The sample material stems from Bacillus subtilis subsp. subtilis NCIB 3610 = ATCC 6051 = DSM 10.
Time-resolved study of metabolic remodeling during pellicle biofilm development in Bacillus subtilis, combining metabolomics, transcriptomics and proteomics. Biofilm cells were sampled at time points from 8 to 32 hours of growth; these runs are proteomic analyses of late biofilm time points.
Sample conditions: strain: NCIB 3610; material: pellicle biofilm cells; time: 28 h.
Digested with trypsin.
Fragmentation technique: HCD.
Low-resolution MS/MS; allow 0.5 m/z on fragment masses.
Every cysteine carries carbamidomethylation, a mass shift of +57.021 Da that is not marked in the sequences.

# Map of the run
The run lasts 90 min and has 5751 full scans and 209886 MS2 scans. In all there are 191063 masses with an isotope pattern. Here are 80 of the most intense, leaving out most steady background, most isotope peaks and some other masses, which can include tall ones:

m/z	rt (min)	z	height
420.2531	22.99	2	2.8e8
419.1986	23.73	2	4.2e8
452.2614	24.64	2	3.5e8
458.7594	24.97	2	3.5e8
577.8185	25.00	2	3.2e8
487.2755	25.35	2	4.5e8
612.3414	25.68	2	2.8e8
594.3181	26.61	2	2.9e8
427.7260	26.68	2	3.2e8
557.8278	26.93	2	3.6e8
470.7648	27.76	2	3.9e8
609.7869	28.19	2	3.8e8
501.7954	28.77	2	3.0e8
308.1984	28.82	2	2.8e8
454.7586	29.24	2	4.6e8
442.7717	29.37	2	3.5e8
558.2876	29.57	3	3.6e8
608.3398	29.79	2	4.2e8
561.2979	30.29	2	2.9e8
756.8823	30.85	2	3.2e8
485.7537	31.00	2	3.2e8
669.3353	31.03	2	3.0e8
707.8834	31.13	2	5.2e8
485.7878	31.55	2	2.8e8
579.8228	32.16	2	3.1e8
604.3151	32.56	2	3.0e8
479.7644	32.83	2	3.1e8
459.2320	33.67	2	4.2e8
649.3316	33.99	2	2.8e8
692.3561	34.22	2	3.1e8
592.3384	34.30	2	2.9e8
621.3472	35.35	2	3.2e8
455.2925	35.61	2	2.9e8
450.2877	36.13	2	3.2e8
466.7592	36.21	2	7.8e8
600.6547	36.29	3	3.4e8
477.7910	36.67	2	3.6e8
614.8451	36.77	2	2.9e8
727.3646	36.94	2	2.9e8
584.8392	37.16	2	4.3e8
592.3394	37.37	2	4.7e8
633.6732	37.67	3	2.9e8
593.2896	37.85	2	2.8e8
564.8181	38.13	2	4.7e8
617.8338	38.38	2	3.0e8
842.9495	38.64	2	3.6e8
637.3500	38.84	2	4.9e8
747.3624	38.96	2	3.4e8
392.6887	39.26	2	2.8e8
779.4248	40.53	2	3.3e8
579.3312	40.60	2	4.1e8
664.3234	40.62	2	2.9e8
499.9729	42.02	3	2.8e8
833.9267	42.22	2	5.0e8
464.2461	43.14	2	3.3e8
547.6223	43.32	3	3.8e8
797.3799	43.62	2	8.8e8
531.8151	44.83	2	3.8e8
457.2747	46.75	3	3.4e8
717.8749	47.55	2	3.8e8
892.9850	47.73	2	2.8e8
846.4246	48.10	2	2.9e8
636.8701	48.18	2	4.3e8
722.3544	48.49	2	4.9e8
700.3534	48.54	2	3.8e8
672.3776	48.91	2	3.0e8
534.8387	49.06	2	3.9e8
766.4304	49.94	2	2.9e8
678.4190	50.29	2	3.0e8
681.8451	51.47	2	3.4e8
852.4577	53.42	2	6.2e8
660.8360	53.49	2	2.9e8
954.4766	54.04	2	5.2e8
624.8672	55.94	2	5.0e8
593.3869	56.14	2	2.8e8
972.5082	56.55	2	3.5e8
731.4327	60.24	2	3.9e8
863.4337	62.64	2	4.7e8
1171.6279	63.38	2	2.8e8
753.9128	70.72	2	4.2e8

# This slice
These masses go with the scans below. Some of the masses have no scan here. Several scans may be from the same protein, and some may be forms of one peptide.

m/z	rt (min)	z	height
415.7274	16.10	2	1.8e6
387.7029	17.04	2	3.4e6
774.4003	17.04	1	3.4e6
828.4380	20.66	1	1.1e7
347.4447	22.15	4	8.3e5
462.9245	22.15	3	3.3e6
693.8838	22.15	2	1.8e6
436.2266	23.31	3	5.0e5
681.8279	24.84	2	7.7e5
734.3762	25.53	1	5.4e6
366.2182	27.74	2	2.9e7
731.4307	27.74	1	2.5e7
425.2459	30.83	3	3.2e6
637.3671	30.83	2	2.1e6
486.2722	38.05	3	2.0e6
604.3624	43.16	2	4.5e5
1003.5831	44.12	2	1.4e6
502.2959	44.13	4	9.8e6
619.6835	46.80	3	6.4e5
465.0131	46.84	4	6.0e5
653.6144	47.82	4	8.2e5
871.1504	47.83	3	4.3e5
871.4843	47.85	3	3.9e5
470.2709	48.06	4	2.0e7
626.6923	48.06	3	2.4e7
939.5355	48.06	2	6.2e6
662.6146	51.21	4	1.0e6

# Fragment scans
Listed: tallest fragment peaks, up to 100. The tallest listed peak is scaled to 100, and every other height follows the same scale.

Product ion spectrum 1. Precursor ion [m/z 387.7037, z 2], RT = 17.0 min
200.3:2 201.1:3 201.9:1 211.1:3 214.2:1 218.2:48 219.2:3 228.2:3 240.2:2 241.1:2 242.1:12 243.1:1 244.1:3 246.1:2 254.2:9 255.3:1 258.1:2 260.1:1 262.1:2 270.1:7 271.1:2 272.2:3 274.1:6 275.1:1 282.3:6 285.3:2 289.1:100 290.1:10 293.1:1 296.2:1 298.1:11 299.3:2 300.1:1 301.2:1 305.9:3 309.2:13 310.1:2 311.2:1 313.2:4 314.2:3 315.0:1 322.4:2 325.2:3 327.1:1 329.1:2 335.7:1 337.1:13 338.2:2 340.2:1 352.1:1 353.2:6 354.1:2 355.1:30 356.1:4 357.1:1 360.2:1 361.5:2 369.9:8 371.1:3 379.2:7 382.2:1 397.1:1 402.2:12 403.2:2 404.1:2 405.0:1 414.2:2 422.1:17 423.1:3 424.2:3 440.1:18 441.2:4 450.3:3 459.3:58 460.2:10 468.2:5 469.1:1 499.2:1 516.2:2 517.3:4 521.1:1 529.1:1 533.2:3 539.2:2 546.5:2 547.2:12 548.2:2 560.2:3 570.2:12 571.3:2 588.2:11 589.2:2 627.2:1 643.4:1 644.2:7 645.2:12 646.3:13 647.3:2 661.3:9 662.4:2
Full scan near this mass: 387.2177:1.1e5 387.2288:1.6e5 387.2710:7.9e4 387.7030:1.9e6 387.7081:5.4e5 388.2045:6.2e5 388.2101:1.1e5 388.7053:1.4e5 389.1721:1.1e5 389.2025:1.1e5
Rank 1: EGEGIAAK
Reliability: confident
Matched peaks:
- y2-NH3, 201.1
- y2, 218.2
- y3-NH3, 272.2
- y3, 289.1
- b3-H2O, 298.1
- b4-H2O, 355.1
- b4-H2O+i, 356.1
- y4, 402.2
- y4+i, 403.2
- y5, 459.3
- y5+i, 460.2
- b5-H2O, 468.2
- b5-H2O+i, 469.1
- y6-H2O, 570.2
- y6, 588.2
- y6+i, 589.2
- y7, 645.2

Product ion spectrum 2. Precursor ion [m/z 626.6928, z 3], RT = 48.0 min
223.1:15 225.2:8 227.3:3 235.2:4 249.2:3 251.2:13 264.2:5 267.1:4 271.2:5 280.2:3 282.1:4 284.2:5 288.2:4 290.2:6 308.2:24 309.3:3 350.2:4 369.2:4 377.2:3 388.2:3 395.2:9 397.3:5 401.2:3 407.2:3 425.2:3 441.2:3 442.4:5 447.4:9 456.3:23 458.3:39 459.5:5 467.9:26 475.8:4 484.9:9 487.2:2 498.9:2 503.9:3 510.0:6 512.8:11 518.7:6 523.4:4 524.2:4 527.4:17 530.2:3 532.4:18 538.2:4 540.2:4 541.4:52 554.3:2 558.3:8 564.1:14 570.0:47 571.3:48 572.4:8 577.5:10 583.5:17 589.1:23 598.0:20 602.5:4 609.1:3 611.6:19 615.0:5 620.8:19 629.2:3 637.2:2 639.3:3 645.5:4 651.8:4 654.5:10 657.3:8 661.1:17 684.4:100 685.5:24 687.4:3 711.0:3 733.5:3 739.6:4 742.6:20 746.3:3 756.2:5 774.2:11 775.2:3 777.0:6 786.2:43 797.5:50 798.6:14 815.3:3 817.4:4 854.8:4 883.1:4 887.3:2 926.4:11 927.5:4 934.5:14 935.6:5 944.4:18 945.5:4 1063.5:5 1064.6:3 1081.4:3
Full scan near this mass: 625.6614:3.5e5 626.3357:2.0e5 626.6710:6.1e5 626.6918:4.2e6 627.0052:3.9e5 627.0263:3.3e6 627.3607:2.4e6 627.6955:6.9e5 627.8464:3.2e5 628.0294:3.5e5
Rank 1: LGHSYVGTEHILLGLIR
Reliability: confident
Matched peaks:
- a3, 280.2
- y2, 288.2
- b3, 308.2
- b4-H2O, 377.2
- b4, 395.2
- y3, 401.2
- y4, 458.3
- y8^2, 467.9
- y9^2 or b10-H2O^2, 532.4
- b5-H2O, 540.2
- b10^2, 541.4
- y5-NH3, 554.3
- y15^3, 570.0
- y5, 571.3
- y5+i, 572.4
- y16^3 or b11-H2O^2, 589.1
- b11^2, 598.0
- y11^2, 611.6
- prec-H2O^3, 620.8
- b6-H2O, 639.3
- b12^2, 654.5
- b6, 657.3
- y12^2, 661.1
- y6, 684.4
- y6+i, 685.5
- y13^2, 742.6
- y14^2, 786.2
- y7, 797.5
- y7+i, 798.6
- b8, 815.3
- b9-H2O, 926.4
- b9-H2O+i, 927.5
- y8, 934.5
- y8+i, 935.6
- b9, 944.4
- b9+i, 945.5
- b10, 1081.4

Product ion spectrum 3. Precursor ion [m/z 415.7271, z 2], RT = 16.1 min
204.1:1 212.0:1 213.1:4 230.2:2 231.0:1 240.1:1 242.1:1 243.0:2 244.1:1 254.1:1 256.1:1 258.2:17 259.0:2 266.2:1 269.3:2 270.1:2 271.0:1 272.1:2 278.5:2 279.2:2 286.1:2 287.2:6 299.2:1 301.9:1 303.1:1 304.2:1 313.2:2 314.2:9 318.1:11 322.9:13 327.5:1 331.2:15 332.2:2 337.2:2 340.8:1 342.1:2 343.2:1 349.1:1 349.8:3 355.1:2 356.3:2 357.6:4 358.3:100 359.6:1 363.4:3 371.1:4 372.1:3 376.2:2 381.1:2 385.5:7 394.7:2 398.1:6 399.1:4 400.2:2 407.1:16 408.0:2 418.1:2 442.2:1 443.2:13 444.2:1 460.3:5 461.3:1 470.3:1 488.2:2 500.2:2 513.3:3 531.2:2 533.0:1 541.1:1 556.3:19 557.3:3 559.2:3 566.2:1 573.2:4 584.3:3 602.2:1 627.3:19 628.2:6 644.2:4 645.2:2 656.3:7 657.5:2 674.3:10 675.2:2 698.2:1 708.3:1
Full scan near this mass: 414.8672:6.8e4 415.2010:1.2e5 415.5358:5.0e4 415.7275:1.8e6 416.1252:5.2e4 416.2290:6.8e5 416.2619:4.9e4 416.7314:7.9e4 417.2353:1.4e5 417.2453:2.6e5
Rank 1: DAALERR
Reliability: probable
Matched peaks:
- a3, 230.2
- b3, 258.2
- y2-H2O, 313.2
- y2-NH3, 314.2
- y5^2, 322.9
- y2, 331.2
- y6^2, 358.3
- b4, 371.1
- y3-NH3, 443.2
- y3-NH3+i, 444.2
- y3, 460.3
- y3+i, 461.3
- b5, 500.2
- y4-NH3, 556.3
- y4-NH3+i, 557.3
- y4, 573.2
- y5-NH3, 627.3
- y5-NH3+i, 628.2
- y5, 644.2
- y5+i, 645.2
- b6, 656.3
- b6+i, 657.5

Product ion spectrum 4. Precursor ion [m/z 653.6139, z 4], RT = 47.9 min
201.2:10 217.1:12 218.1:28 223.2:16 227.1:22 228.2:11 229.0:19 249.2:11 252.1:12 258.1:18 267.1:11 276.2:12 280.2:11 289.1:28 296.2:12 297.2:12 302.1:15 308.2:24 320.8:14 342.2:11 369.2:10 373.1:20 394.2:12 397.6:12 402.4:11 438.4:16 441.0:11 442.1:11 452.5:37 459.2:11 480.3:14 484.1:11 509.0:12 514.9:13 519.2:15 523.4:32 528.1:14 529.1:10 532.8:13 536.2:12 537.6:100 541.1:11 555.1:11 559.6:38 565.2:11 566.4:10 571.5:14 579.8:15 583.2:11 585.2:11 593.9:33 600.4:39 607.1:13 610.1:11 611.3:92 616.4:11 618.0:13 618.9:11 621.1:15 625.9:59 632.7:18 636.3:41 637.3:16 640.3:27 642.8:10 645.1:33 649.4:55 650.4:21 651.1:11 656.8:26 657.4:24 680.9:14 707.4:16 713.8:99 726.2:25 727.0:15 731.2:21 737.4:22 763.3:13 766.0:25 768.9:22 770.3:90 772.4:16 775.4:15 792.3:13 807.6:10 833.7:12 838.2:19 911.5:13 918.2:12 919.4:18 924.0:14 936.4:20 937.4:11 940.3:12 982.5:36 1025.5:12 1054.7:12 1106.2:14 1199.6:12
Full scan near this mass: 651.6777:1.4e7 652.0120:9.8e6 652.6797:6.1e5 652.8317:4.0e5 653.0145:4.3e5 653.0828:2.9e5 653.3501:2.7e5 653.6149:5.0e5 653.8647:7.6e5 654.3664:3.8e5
Relative to scan 1, this peptide measures about 1837.03 Da heavier. Recurring here: that scan's y2, y3, y4, y5 and y7.
Rank 1: LGHNNIGTEHILLGLVREGEGIAAK
Reliability: confident
Matched peaks:
- y2, 218.1
- a3, 280.2
- y3, 289.1
- b3, 308.2
- y4, 402.4
- y5, 459.2
- b5-NH3, 519.2
- b5, 536.2
- b10^2, 537.6
- y16^3, 559.6
- b11^2, 593.9
- y12^2, 600.4
- y18^3, 636.3
- y7, 645.1
- y14^2, 713.8
- y15^2, 770.3
- b15^2, 792.3
- b9-NH3 or b17^2, 919.4
- b9, 936.4
- b9+i, 937.4
- y19^2, 982.5
- y12, 1199.6

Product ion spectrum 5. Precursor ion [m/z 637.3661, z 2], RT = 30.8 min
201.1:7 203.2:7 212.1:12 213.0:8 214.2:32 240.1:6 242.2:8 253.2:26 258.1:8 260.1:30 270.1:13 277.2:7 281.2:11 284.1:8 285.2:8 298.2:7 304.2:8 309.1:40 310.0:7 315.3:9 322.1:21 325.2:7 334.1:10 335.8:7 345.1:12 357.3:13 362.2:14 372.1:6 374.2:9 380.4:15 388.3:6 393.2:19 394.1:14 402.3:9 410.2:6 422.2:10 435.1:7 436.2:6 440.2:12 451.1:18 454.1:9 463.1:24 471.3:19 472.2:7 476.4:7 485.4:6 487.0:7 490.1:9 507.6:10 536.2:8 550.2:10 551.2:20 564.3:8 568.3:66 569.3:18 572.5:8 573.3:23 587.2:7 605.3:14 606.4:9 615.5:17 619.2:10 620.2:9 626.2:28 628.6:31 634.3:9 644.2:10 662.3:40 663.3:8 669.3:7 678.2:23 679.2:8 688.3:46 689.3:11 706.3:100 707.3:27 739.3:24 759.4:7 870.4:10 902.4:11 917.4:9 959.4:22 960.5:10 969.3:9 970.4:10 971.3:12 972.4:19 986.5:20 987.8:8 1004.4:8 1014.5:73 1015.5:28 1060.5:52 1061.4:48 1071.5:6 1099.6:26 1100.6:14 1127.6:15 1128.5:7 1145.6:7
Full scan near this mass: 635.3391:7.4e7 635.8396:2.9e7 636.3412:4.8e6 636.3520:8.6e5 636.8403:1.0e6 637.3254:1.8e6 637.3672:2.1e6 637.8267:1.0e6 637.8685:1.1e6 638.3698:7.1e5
Rank 1: LRSFTTPPNLK
Reliability: confident
Matched peaks:
- b2-NH3, 253.2
- y2, 260.1
- b2, 270.1
- b3, 357.3
- y3, 374.2
- y4-NH3, 454.1
- y4, 471.3
- y4+i, 472.2
- a4, 476.4
- y5, 568.3
- y5+i, 569.3
- b5-H2O, 587.2
- b5, 605.3
- prec-H2O^2, 628.6
- y6, 669.3
- b6-H2O, 688.3
- b6, 706.3
- b6+i, 707.3
- y8, 917.4
- y9-H2O or a9, 986.5
- y9, 1004.4
- b9, 1014.5
- b9+i, 1015.5
- b10, 1127.6
- b10+i, 1128.5

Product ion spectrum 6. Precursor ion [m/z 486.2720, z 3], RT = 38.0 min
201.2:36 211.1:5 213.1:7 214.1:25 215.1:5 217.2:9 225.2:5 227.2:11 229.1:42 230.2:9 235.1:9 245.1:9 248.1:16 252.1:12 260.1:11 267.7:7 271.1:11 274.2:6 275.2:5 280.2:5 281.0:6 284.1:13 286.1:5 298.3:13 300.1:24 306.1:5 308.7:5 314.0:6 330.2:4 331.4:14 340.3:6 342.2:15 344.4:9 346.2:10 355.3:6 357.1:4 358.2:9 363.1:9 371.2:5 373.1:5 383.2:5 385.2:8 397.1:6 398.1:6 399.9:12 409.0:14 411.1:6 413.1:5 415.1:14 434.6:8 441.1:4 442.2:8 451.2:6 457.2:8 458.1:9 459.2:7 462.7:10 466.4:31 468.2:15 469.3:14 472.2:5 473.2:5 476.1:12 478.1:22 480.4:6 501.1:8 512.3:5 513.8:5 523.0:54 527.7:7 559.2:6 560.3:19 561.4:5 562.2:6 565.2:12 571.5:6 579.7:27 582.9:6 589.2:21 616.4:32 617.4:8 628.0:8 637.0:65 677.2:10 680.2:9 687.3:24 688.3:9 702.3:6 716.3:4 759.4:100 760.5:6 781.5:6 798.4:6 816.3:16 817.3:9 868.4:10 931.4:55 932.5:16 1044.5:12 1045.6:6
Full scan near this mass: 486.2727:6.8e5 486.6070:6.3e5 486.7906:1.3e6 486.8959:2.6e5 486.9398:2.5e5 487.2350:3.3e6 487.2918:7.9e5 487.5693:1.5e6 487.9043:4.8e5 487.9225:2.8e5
Rank 1: unassigned

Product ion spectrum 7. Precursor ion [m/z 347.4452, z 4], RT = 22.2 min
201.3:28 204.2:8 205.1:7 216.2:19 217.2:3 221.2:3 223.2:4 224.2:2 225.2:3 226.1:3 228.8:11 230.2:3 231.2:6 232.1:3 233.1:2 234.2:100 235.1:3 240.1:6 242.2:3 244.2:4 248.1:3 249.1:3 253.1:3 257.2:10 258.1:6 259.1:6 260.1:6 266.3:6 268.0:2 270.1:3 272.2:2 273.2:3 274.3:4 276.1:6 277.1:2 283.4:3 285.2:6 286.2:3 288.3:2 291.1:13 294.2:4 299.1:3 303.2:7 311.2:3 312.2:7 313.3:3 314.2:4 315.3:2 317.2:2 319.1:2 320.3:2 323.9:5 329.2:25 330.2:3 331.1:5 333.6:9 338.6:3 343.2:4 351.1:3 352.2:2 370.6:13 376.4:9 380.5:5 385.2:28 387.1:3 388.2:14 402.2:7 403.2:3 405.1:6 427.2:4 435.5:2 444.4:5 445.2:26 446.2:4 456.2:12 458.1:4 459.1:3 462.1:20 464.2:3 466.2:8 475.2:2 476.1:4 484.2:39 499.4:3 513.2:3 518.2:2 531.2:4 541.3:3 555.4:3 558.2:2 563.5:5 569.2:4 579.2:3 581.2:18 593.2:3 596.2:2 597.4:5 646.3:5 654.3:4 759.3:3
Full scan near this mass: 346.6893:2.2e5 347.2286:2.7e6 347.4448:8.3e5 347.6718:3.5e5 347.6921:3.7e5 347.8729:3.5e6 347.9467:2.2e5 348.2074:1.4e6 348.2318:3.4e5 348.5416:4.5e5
Rank 1: ELEQKLDEVRK
Reliability: confident
Matched peaks:
- y5^3, 216.2
- y2, 303.2
- y3-NH3, 385.2
- b8-H2O^2, 484.2
- y5, 646.3

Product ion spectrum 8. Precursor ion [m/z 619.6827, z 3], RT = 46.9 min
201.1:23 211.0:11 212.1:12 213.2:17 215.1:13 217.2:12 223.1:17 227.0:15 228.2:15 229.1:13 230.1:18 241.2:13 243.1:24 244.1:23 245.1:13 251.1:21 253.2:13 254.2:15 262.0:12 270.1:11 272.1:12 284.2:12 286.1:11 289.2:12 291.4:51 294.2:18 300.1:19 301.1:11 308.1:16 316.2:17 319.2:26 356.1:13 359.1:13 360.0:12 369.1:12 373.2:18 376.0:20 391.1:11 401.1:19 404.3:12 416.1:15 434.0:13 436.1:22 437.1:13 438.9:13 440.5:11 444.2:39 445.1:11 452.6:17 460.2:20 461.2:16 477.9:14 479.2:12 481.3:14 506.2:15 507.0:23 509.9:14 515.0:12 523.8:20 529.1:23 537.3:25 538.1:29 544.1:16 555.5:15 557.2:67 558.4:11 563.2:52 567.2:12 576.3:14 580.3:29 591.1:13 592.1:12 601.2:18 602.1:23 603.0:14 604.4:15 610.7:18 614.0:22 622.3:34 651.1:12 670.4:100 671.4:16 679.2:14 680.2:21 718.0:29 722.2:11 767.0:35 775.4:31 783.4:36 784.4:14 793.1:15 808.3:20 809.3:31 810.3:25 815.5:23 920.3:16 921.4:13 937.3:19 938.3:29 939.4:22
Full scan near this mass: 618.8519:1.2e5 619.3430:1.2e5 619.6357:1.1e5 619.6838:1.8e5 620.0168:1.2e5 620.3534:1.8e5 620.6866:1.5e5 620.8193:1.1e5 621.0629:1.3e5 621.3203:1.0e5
Rank 1: LGHN[+0.9840]NIGTEHILLGLVR
Reliability: likely
Runners-up: LGHNN[+0.9840]IGTEHILLGLVR (unlikely)
Positional isomers that this scan does not fully resolve.
Matched peaks (best match):
- b3, 308.1
- y4, 444.2
- y4+i, 445.1
- y5, 557.2
- y15^3, 563.2
- y11^2, 604.4
- y6, 670.4
- y6+i, 671.4
- y13^2, 718.0
- y14^2, 775.4
- y7, 783.4
- y7+i, 784.4
- b8, 808.3
- b9, 937.3

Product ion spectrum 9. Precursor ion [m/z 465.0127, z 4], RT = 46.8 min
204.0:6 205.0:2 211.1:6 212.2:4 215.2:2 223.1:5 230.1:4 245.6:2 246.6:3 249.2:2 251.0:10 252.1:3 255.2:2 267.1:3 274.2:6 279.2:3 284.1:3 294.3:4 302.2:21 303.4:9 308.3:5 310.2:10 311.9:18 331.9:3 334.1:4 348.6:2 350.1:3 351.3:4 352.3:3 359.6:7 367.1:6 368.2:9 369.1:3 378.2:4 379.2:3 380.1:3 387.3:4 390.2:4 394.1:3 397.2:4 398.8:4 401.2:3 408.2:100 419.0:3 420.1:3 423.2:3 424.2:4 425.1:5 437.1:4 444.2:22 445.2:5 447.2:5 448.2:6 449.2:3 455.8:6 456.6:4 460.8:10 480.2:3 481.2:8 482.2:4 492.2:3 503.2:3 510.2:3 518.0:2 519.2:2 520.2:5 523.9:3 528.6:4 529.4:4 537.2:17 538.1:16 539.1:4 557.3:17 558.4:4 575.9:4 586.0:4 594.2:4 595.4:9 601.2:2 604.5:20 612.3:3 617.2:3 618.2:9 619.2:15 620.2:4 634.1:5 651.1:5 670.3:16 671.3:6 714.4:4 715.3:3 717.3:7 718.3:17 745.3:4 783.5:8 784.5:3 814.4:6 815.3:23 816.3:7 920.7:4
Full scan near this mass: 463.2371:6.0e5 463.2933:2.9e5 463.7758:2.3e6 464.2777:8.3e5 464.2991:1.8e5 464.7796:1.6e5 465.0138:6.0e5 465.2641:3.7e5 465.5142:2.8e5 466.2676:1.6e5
Rank 1: LGHN[+0.9840]NIGTEHILLGLVR
Reliability: likely
Runners-up: LGHNN[+0.9840]IGTEHILLGLVR (unlikely)
Positional isomers that this scan does not fully resolve.
Matched peaks (best match):
- y2, 274.2
- y3, 387.3
- b4, 423.2
- y4, 444.2
- y4+i, 445.2
- b5-H2O, 519.2
- b5, 537.2
- y5, 557.3
- y5+i, 558.4
- y11-H2O^2, 595.4
- y11^2, 604.5
- y6, 670.3
- y6+i, 671.3
- y13^2, 718.3
- y7, 783.5
- y7+i, 784.5

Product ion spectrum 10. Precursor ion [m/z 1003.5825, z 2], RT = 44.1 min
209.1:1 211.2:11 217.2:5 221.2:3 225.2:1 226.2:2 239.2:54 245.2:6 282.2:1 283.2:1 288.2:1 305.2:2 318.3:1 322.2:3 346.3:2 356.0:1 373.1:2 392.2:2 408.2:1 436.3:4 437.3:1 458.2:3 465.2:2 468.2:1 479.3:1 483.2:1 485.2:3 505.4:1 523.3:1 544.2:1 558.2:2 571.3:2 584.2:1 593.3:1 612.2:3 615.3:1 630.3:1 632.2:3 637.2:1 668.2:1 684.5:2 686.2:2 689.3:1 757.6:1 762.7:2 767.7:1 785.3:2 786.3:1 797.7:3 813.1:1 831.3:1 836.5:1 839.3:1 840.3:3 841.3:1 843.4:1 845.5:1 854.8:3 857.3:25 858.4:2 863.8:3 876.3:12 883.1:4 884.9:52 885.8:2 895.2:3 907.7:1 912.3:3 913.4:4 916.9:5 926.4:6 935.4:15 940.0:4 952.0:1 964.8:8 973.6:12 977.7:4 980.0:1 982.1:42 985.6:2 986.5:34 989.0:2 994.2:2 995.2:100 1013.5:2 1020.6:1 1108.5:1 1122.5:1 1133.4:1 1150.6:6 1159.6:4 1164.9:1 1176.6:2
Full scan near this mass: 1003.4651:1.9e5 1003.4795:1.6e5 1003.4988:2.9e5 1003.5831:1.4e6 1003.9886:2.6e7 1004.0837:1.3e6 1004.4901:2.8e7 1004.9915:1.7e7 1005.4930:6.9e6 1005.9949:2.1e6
Relative to scan 2, the neutral mass is about 128.09 Da heavier. The peaks in common include that scan's y4, y5, y6 and y7. Moved by the same mass: that scan's b3 to 436.3 (b4 here), b6 to 785.3 (b7 here).
Rank 1: KLGHSYVGTEHILLGLIR
Reliability: confident
Matched peaks:
- b4, 436.3
- b4+i, 437.3
- y4, 458.2
- y5, 571.3
- y6, 684.5
- b7, 785.3
- b7+i, 786.3
- y7, 797.7
- y15^2, 854.8
- y16^2, 883.1
- b9-NH3, 926.4

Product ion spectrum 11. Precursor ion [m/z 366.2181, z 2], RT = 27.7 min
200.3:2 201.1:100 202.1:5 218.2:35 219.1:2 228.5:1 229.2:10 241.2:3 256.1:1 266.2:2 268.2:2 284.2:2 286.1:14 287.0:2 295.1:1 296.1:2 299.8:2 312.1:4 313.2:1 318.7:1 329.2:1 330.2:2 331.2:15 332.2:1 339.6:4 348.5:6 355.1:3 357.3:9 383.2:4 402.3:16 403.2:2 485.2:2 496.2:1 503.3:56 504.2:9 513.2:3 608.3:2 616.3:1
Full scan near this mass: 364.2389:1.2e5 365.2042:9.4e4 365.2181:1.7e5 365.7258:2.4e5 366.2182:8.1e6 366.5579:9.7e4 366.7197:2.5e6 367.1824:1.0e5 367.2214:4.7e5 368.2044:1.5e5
Rank 1: DLTAIAK
Reliability: probable
Matched peaks:
- a2, 201.1
- y2, 218.2
- b2, 229.2
- b3-H2O, 312.1
- y3, 331.2
- prec-H2O^2, 357.3
- b4-H2O, 383.2
- y4, 402.3
- y4+i, 403.2
- y5, 503.3
- y5+i, 504.2

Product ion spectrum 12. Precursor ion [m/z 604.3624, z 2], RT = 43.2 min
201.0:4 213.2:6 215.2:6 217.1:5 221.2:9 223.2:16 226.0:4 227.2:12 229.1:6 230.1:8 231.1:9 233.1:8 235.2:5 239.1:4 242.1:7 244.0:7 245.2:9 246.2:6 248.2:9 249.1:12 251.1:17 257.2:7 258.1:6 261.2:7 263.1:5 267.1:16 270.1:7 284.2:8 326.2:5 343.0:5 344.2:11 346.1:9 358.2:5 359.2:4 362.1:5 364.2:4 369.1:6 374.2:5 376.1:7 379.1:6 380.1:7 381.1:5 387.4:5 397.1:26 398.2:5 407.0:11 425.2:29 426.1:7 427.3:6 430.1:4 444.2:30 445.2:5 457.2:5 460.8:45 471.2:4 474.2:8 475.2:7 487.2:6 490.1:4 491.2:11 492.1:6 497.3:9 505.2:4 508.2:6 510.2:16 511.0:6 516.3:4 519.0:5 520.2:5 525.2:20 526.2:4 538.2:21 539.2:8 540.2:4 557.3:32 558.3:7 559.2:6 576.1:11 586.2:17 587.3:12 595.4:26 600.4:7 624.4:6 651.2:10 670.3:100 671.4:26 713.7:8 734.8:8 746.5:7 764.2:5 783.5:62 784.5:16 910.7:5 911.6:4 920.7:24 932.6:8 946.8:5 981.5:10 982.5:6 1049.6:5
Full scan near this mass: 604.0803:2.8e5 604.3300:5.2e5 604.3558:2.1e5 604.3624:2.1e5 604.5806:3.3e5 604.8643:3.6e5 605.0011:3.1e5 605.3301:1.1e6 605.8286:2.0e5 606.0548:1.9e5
Rank 1: GTEHILLGLVR
Reliability: confident
Matched peaks:
- y2-NH3, 257.2
- b3-H2O, 270.1
- a4, 397.1
- b4-H2O, 407.0
- b4, 425.2
- b4+i, 426.1
- y4, 444.2
- y4+i, 445.2
- y8^2, 460.8
- b5-H2O, 520.2
- y9^2, 525.2
- b5, 538.2
- b5+i, 539.2
- y5, 557.3
- y5+i, 558.3
- y10^2, 576.1
- prec-H2O^2, 595.4
- b6, 651.2
- y6, 670.3
- y6+i, 671.4
- y7, 783.5
- y7+i, 784.5
- y8, 920.7
- y9, 1049.6

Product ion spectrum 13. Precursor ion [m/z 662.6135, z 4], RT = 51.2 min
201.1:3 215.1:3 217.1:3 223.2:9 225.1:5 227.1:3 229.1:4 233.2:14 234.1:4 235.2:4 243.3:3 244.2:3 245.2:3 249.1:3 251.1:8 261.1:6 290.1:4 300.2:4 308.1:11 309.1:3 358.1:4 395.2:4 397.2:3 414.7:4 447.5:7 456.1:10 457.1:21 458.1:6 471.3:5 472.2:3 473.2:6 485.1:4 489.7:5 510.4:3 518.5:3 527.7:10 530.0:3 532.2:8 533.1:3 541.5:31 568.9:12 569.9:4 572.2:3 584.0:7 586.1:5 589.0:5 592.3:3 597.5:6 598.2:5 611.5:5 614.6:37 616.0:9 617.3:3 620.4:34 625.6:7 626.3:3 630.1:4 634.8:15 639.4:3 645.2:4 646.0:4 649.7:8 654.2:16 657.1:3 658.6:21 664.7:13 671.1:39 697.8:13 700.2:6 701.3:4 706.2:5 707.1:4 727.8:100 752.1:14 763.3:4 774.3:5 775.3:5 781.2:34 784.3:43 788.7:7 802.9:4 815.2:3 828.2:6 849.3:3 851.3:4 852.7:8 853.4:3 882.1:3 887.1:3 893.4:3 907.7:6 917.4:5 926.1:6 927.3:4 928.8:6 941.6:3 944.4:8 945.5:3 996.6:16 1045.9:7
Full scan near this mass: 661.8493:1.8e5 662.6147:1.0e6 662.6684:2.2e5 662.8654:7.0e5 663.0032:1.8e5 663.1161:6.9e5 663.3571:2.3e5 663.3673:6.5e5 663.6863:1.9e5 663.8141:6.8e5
Relative to scan 2, the neutral mass is about 769.37 Da heavier. Shared peaks include scan 2's b3, b4, b10^2 and b12^2.
Rank 1: LGHSYVGTEHILLGLIREGEGVAAR
Reliability: confident
Matched peaks:
- b3, 308.1
- b4, 395.2
- y5-NH3, 456.1
- y5, 473.2
- b10^2, 541.5
- y16^3 or b16^3, 568.9
- y12^2, 614.6
- b12^2, 654.2
- y19^3, 664.7
- y13^2, 671.1
- y14^2, 727.8
- y21^3, 752.1
- y22^3, 781.2
- y15^2, 784.3
- y16^2 or b16^2, 852.7
- y9 or b9, 944.4

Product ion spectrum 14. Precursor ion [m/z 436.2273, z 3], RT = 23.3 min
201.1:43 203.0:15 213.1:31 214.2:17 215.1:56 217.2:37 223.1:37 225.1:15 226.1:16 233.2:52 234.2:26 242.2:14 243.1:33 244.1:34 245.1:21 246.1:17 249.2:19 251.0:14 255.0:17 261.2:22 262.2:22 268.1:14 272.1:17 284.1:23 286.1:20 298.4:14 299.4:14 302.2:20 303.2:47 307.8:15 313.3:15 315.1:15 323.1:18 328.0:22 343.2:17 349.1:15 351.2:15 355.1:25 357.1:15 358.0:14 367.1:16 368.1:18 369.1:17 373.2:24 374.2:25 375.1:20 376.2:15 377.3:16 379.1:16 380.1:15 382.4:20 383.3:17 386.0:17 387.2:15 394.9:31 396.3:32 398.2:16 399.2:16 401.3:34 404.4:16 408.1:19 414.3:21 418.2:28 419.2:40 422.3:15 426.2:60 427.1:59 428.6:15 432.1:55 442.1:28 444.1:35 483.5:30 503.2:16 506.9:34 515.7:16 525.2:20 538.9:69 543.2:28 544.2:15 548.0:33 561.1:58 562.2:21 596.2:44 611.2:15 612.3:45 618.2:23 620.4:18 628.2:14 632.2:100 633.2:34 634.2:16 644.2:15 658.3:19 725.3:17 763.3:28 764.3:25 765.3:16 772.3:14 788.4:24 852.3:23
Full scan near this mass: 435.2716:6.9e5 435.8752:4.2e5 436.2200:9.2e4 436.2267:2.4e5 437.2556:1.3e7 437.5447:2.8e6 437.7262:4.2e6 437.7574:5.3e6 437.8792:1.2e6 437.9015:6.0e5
Rank 1: VIELSM[+15.9949]DEARK
Reliability: confident
Matched peaks:
- b2, 213.1
- y2, 303.2
- y3, 374.2
- y8^2, 483.5
- y4, 503.2
- y9^2, 548.0
- y5, 618.2
- y7, 852.3

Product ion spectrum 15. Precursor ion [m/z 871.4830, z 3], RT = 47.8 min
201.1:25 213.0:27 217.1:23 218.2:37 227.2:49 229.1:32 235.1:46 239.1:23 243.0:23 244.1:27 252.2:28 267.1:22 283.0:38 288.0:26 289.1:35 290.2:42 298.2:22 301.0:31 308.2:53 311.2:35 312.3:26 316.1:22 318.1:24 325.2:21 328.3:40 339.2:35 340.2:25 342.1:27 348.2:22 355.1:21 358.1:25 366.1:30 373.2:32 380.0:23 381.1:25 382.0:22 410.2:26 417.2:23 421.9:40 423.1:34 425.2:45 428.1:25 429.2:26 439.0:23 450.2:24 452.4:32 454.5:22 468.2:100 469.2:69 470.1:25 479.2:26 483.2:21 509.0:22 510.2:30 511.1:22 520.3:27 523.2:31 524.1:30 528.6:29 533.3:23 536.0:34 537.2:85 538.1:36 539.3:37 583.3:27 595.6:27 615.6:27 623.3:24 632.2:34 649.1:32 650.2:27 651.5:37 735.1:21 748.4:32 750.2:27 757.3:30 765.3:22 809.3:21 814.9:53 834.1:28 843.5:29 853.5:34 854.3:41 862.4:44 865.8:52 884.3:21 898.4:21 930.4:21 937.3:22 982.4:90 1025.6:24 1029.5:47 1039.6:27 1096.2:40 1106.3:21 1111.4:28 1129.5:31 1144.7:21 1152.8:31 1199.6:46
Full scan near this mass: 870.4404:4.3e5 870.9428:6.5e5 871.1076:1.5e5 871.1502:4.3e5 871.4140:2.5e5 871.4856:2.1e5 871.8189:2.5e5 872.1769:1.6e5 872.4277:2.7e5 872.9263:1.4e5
Rank 1: LGHNNIGTEHILLGLVREGEGIAAK as its M+1 isotope
Reliability: likely
Runners-up: LGHNN[+0.9840]IGTEHILLGLVREGEGIAAK (unlikely); LGHN[+0.9840]NIGTEHILLGLVREGEGIAAK (unlikely)
A deamidated peptide is hard to tell from a heavier isotope of the unmodified one.
Matched peaks (best match):
- y2-NH3, 201.1
- y2, 218.2
- y3, 289.1
- b3, 308.2
- b6^2, 325.2
- b5, 536.0
- b10^2, 537.2
- b6, 649.1
- y9, 930.4
- y19^2, 982.4
- y10, 1029.5
- y22^2, 1152.8
- y12, 1199.6

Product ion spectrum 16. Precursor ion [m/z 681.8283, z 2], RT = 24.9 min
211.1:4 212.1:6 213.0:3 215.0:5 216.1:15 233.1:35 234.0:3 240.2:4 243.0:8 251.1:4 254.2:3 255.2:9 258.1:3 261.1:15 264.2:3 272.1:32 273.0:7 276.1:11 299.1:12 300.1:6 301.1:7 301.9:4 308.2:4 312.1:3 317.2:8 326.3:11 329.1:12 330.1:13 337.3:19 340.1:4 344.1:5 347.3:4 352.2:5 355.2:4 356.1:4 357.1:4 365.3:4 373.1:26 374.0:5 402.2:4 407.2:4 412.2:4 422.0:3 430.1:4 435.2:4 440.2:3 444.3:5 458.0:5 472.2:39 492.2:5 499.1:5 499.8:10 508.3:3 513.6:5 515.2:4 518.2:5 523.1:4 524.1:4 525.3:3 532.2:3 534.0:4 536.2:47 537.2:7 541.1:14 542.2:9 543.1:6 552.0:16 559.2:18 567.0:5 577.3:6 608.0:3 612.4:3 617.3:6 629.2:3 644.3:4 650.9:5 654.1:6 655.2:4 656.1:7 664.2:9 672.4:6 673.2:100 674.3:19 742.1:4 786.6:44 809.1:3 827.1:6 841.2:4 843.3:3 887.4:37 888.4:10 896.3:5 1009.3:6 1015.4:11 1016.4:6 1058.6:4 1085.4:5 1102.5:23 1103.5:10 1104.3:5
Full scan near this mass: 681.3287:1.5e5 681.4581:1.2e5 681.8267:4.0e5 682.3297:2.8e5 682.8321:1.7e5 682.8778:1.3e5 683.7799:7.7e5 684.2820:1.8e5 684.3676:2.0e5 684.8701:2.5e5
Rank 1: EMSQTIHYTPR
Reliability: confident
Matched peaks:
- a2, 233.1
- b2-H2O, 243.0
- b2, 261.1
- y2, 272.1
- b3-H2O, 330.1
- y5^2, 337.3
- y3, 373.1
- y3+i, 374.0
- b4-H2O, 458.0
- y4-H2O, 518.2
- y4, 536.2
- y4+i, 537.2
- y9^2, 552.0
- b5-H2O, 559.2
- b5, 577.3
- y5, 673.2
- y5+i, 674.3
- y6, 786.6
- y7, 887.4
- y7+i, 888.4
- y8, 1015.4
- y8+i, 1016.4
- y9, 1102.5
- y9+i, 1103.5

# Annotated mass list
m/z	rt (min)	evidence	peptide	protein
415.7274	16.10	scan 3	DAALERR	clpC (or a close relative)
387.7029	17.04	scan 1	EGEGIAAK	clpC
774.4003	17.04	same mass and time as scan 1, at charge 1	EGEGIAAK	clpC
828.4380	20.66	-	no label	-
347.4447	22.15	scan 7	ELEQKLDEVRK	clpC
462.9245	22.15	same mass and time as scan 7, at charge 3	ELEQKLDEVRK	clpC
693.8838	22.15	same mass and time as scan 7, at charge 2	ELEQKLDEVRK	clpC
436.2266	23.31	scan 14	VIELSM[+15.9949]DEARK	clpC
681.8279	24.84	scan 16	EMSQTIHYTPR	clpC
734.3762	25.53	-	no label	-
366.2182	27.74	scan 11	DLTAIAK	clpC
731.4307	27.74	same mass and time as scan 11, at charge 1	DLTAIAK	clpC
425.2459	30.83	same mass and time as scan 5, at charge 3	LRSFTTPPNLK	clpC
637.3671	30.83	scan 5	LRSFTTPPNLK	clpC
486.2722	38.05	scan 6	no label	-
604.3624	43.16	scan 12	GTEHILLGLVR	clpC
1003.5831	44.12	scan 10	KLGHSYVGTEHILLGLIR	clpC
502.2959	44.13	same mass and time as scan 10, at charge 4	KLGHSYVGTEHILLGLIR	clpC
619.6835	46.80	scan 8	LGHN[+0.9840]NIGTEHILLGLVR (site uncertain)	clpC
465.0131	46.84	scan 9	LGHN[+0.9840]NIGTEHILLGLVR (site uncertain)	clpC
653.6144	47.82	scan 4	LGHNNIGTEHILLGLVREGEGIAAK	clpC
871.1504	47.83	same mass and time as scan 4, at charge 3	LGHNNIGTEHILLGLVREGEGIAAK	clpC
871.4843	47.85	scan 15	LGHNNIGTEHILLGLVREGEGIAAK as its M+1 isotope (uncertain)	clpC
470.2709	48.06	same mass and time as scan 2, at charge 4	LGHSYVGTEHILLGLIR	clpC
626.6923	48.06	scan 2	LGHSYVGTEHILLGLIR	clpC
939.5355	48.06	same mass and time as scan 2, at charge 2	LGHSYVGTEHILLGLIR	clpC
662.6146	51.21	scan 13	LGHSYVGTEHILLGLIREGEGVAAR	clpC

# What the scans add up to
- Scans 1, 2, 3, 4, 5, 7, 8, 9, 10, 11, 12, 13, 14, 15 and 16: 13 peptides of Negative regulator of genetic competence ClpC/MecB (clpC, P37571). These scans cover residues 24-48, 73-83, 87-122, 169-175, 327-333 and 404-425 of its 810 residues. 1 of the peptides could also come from a close relative.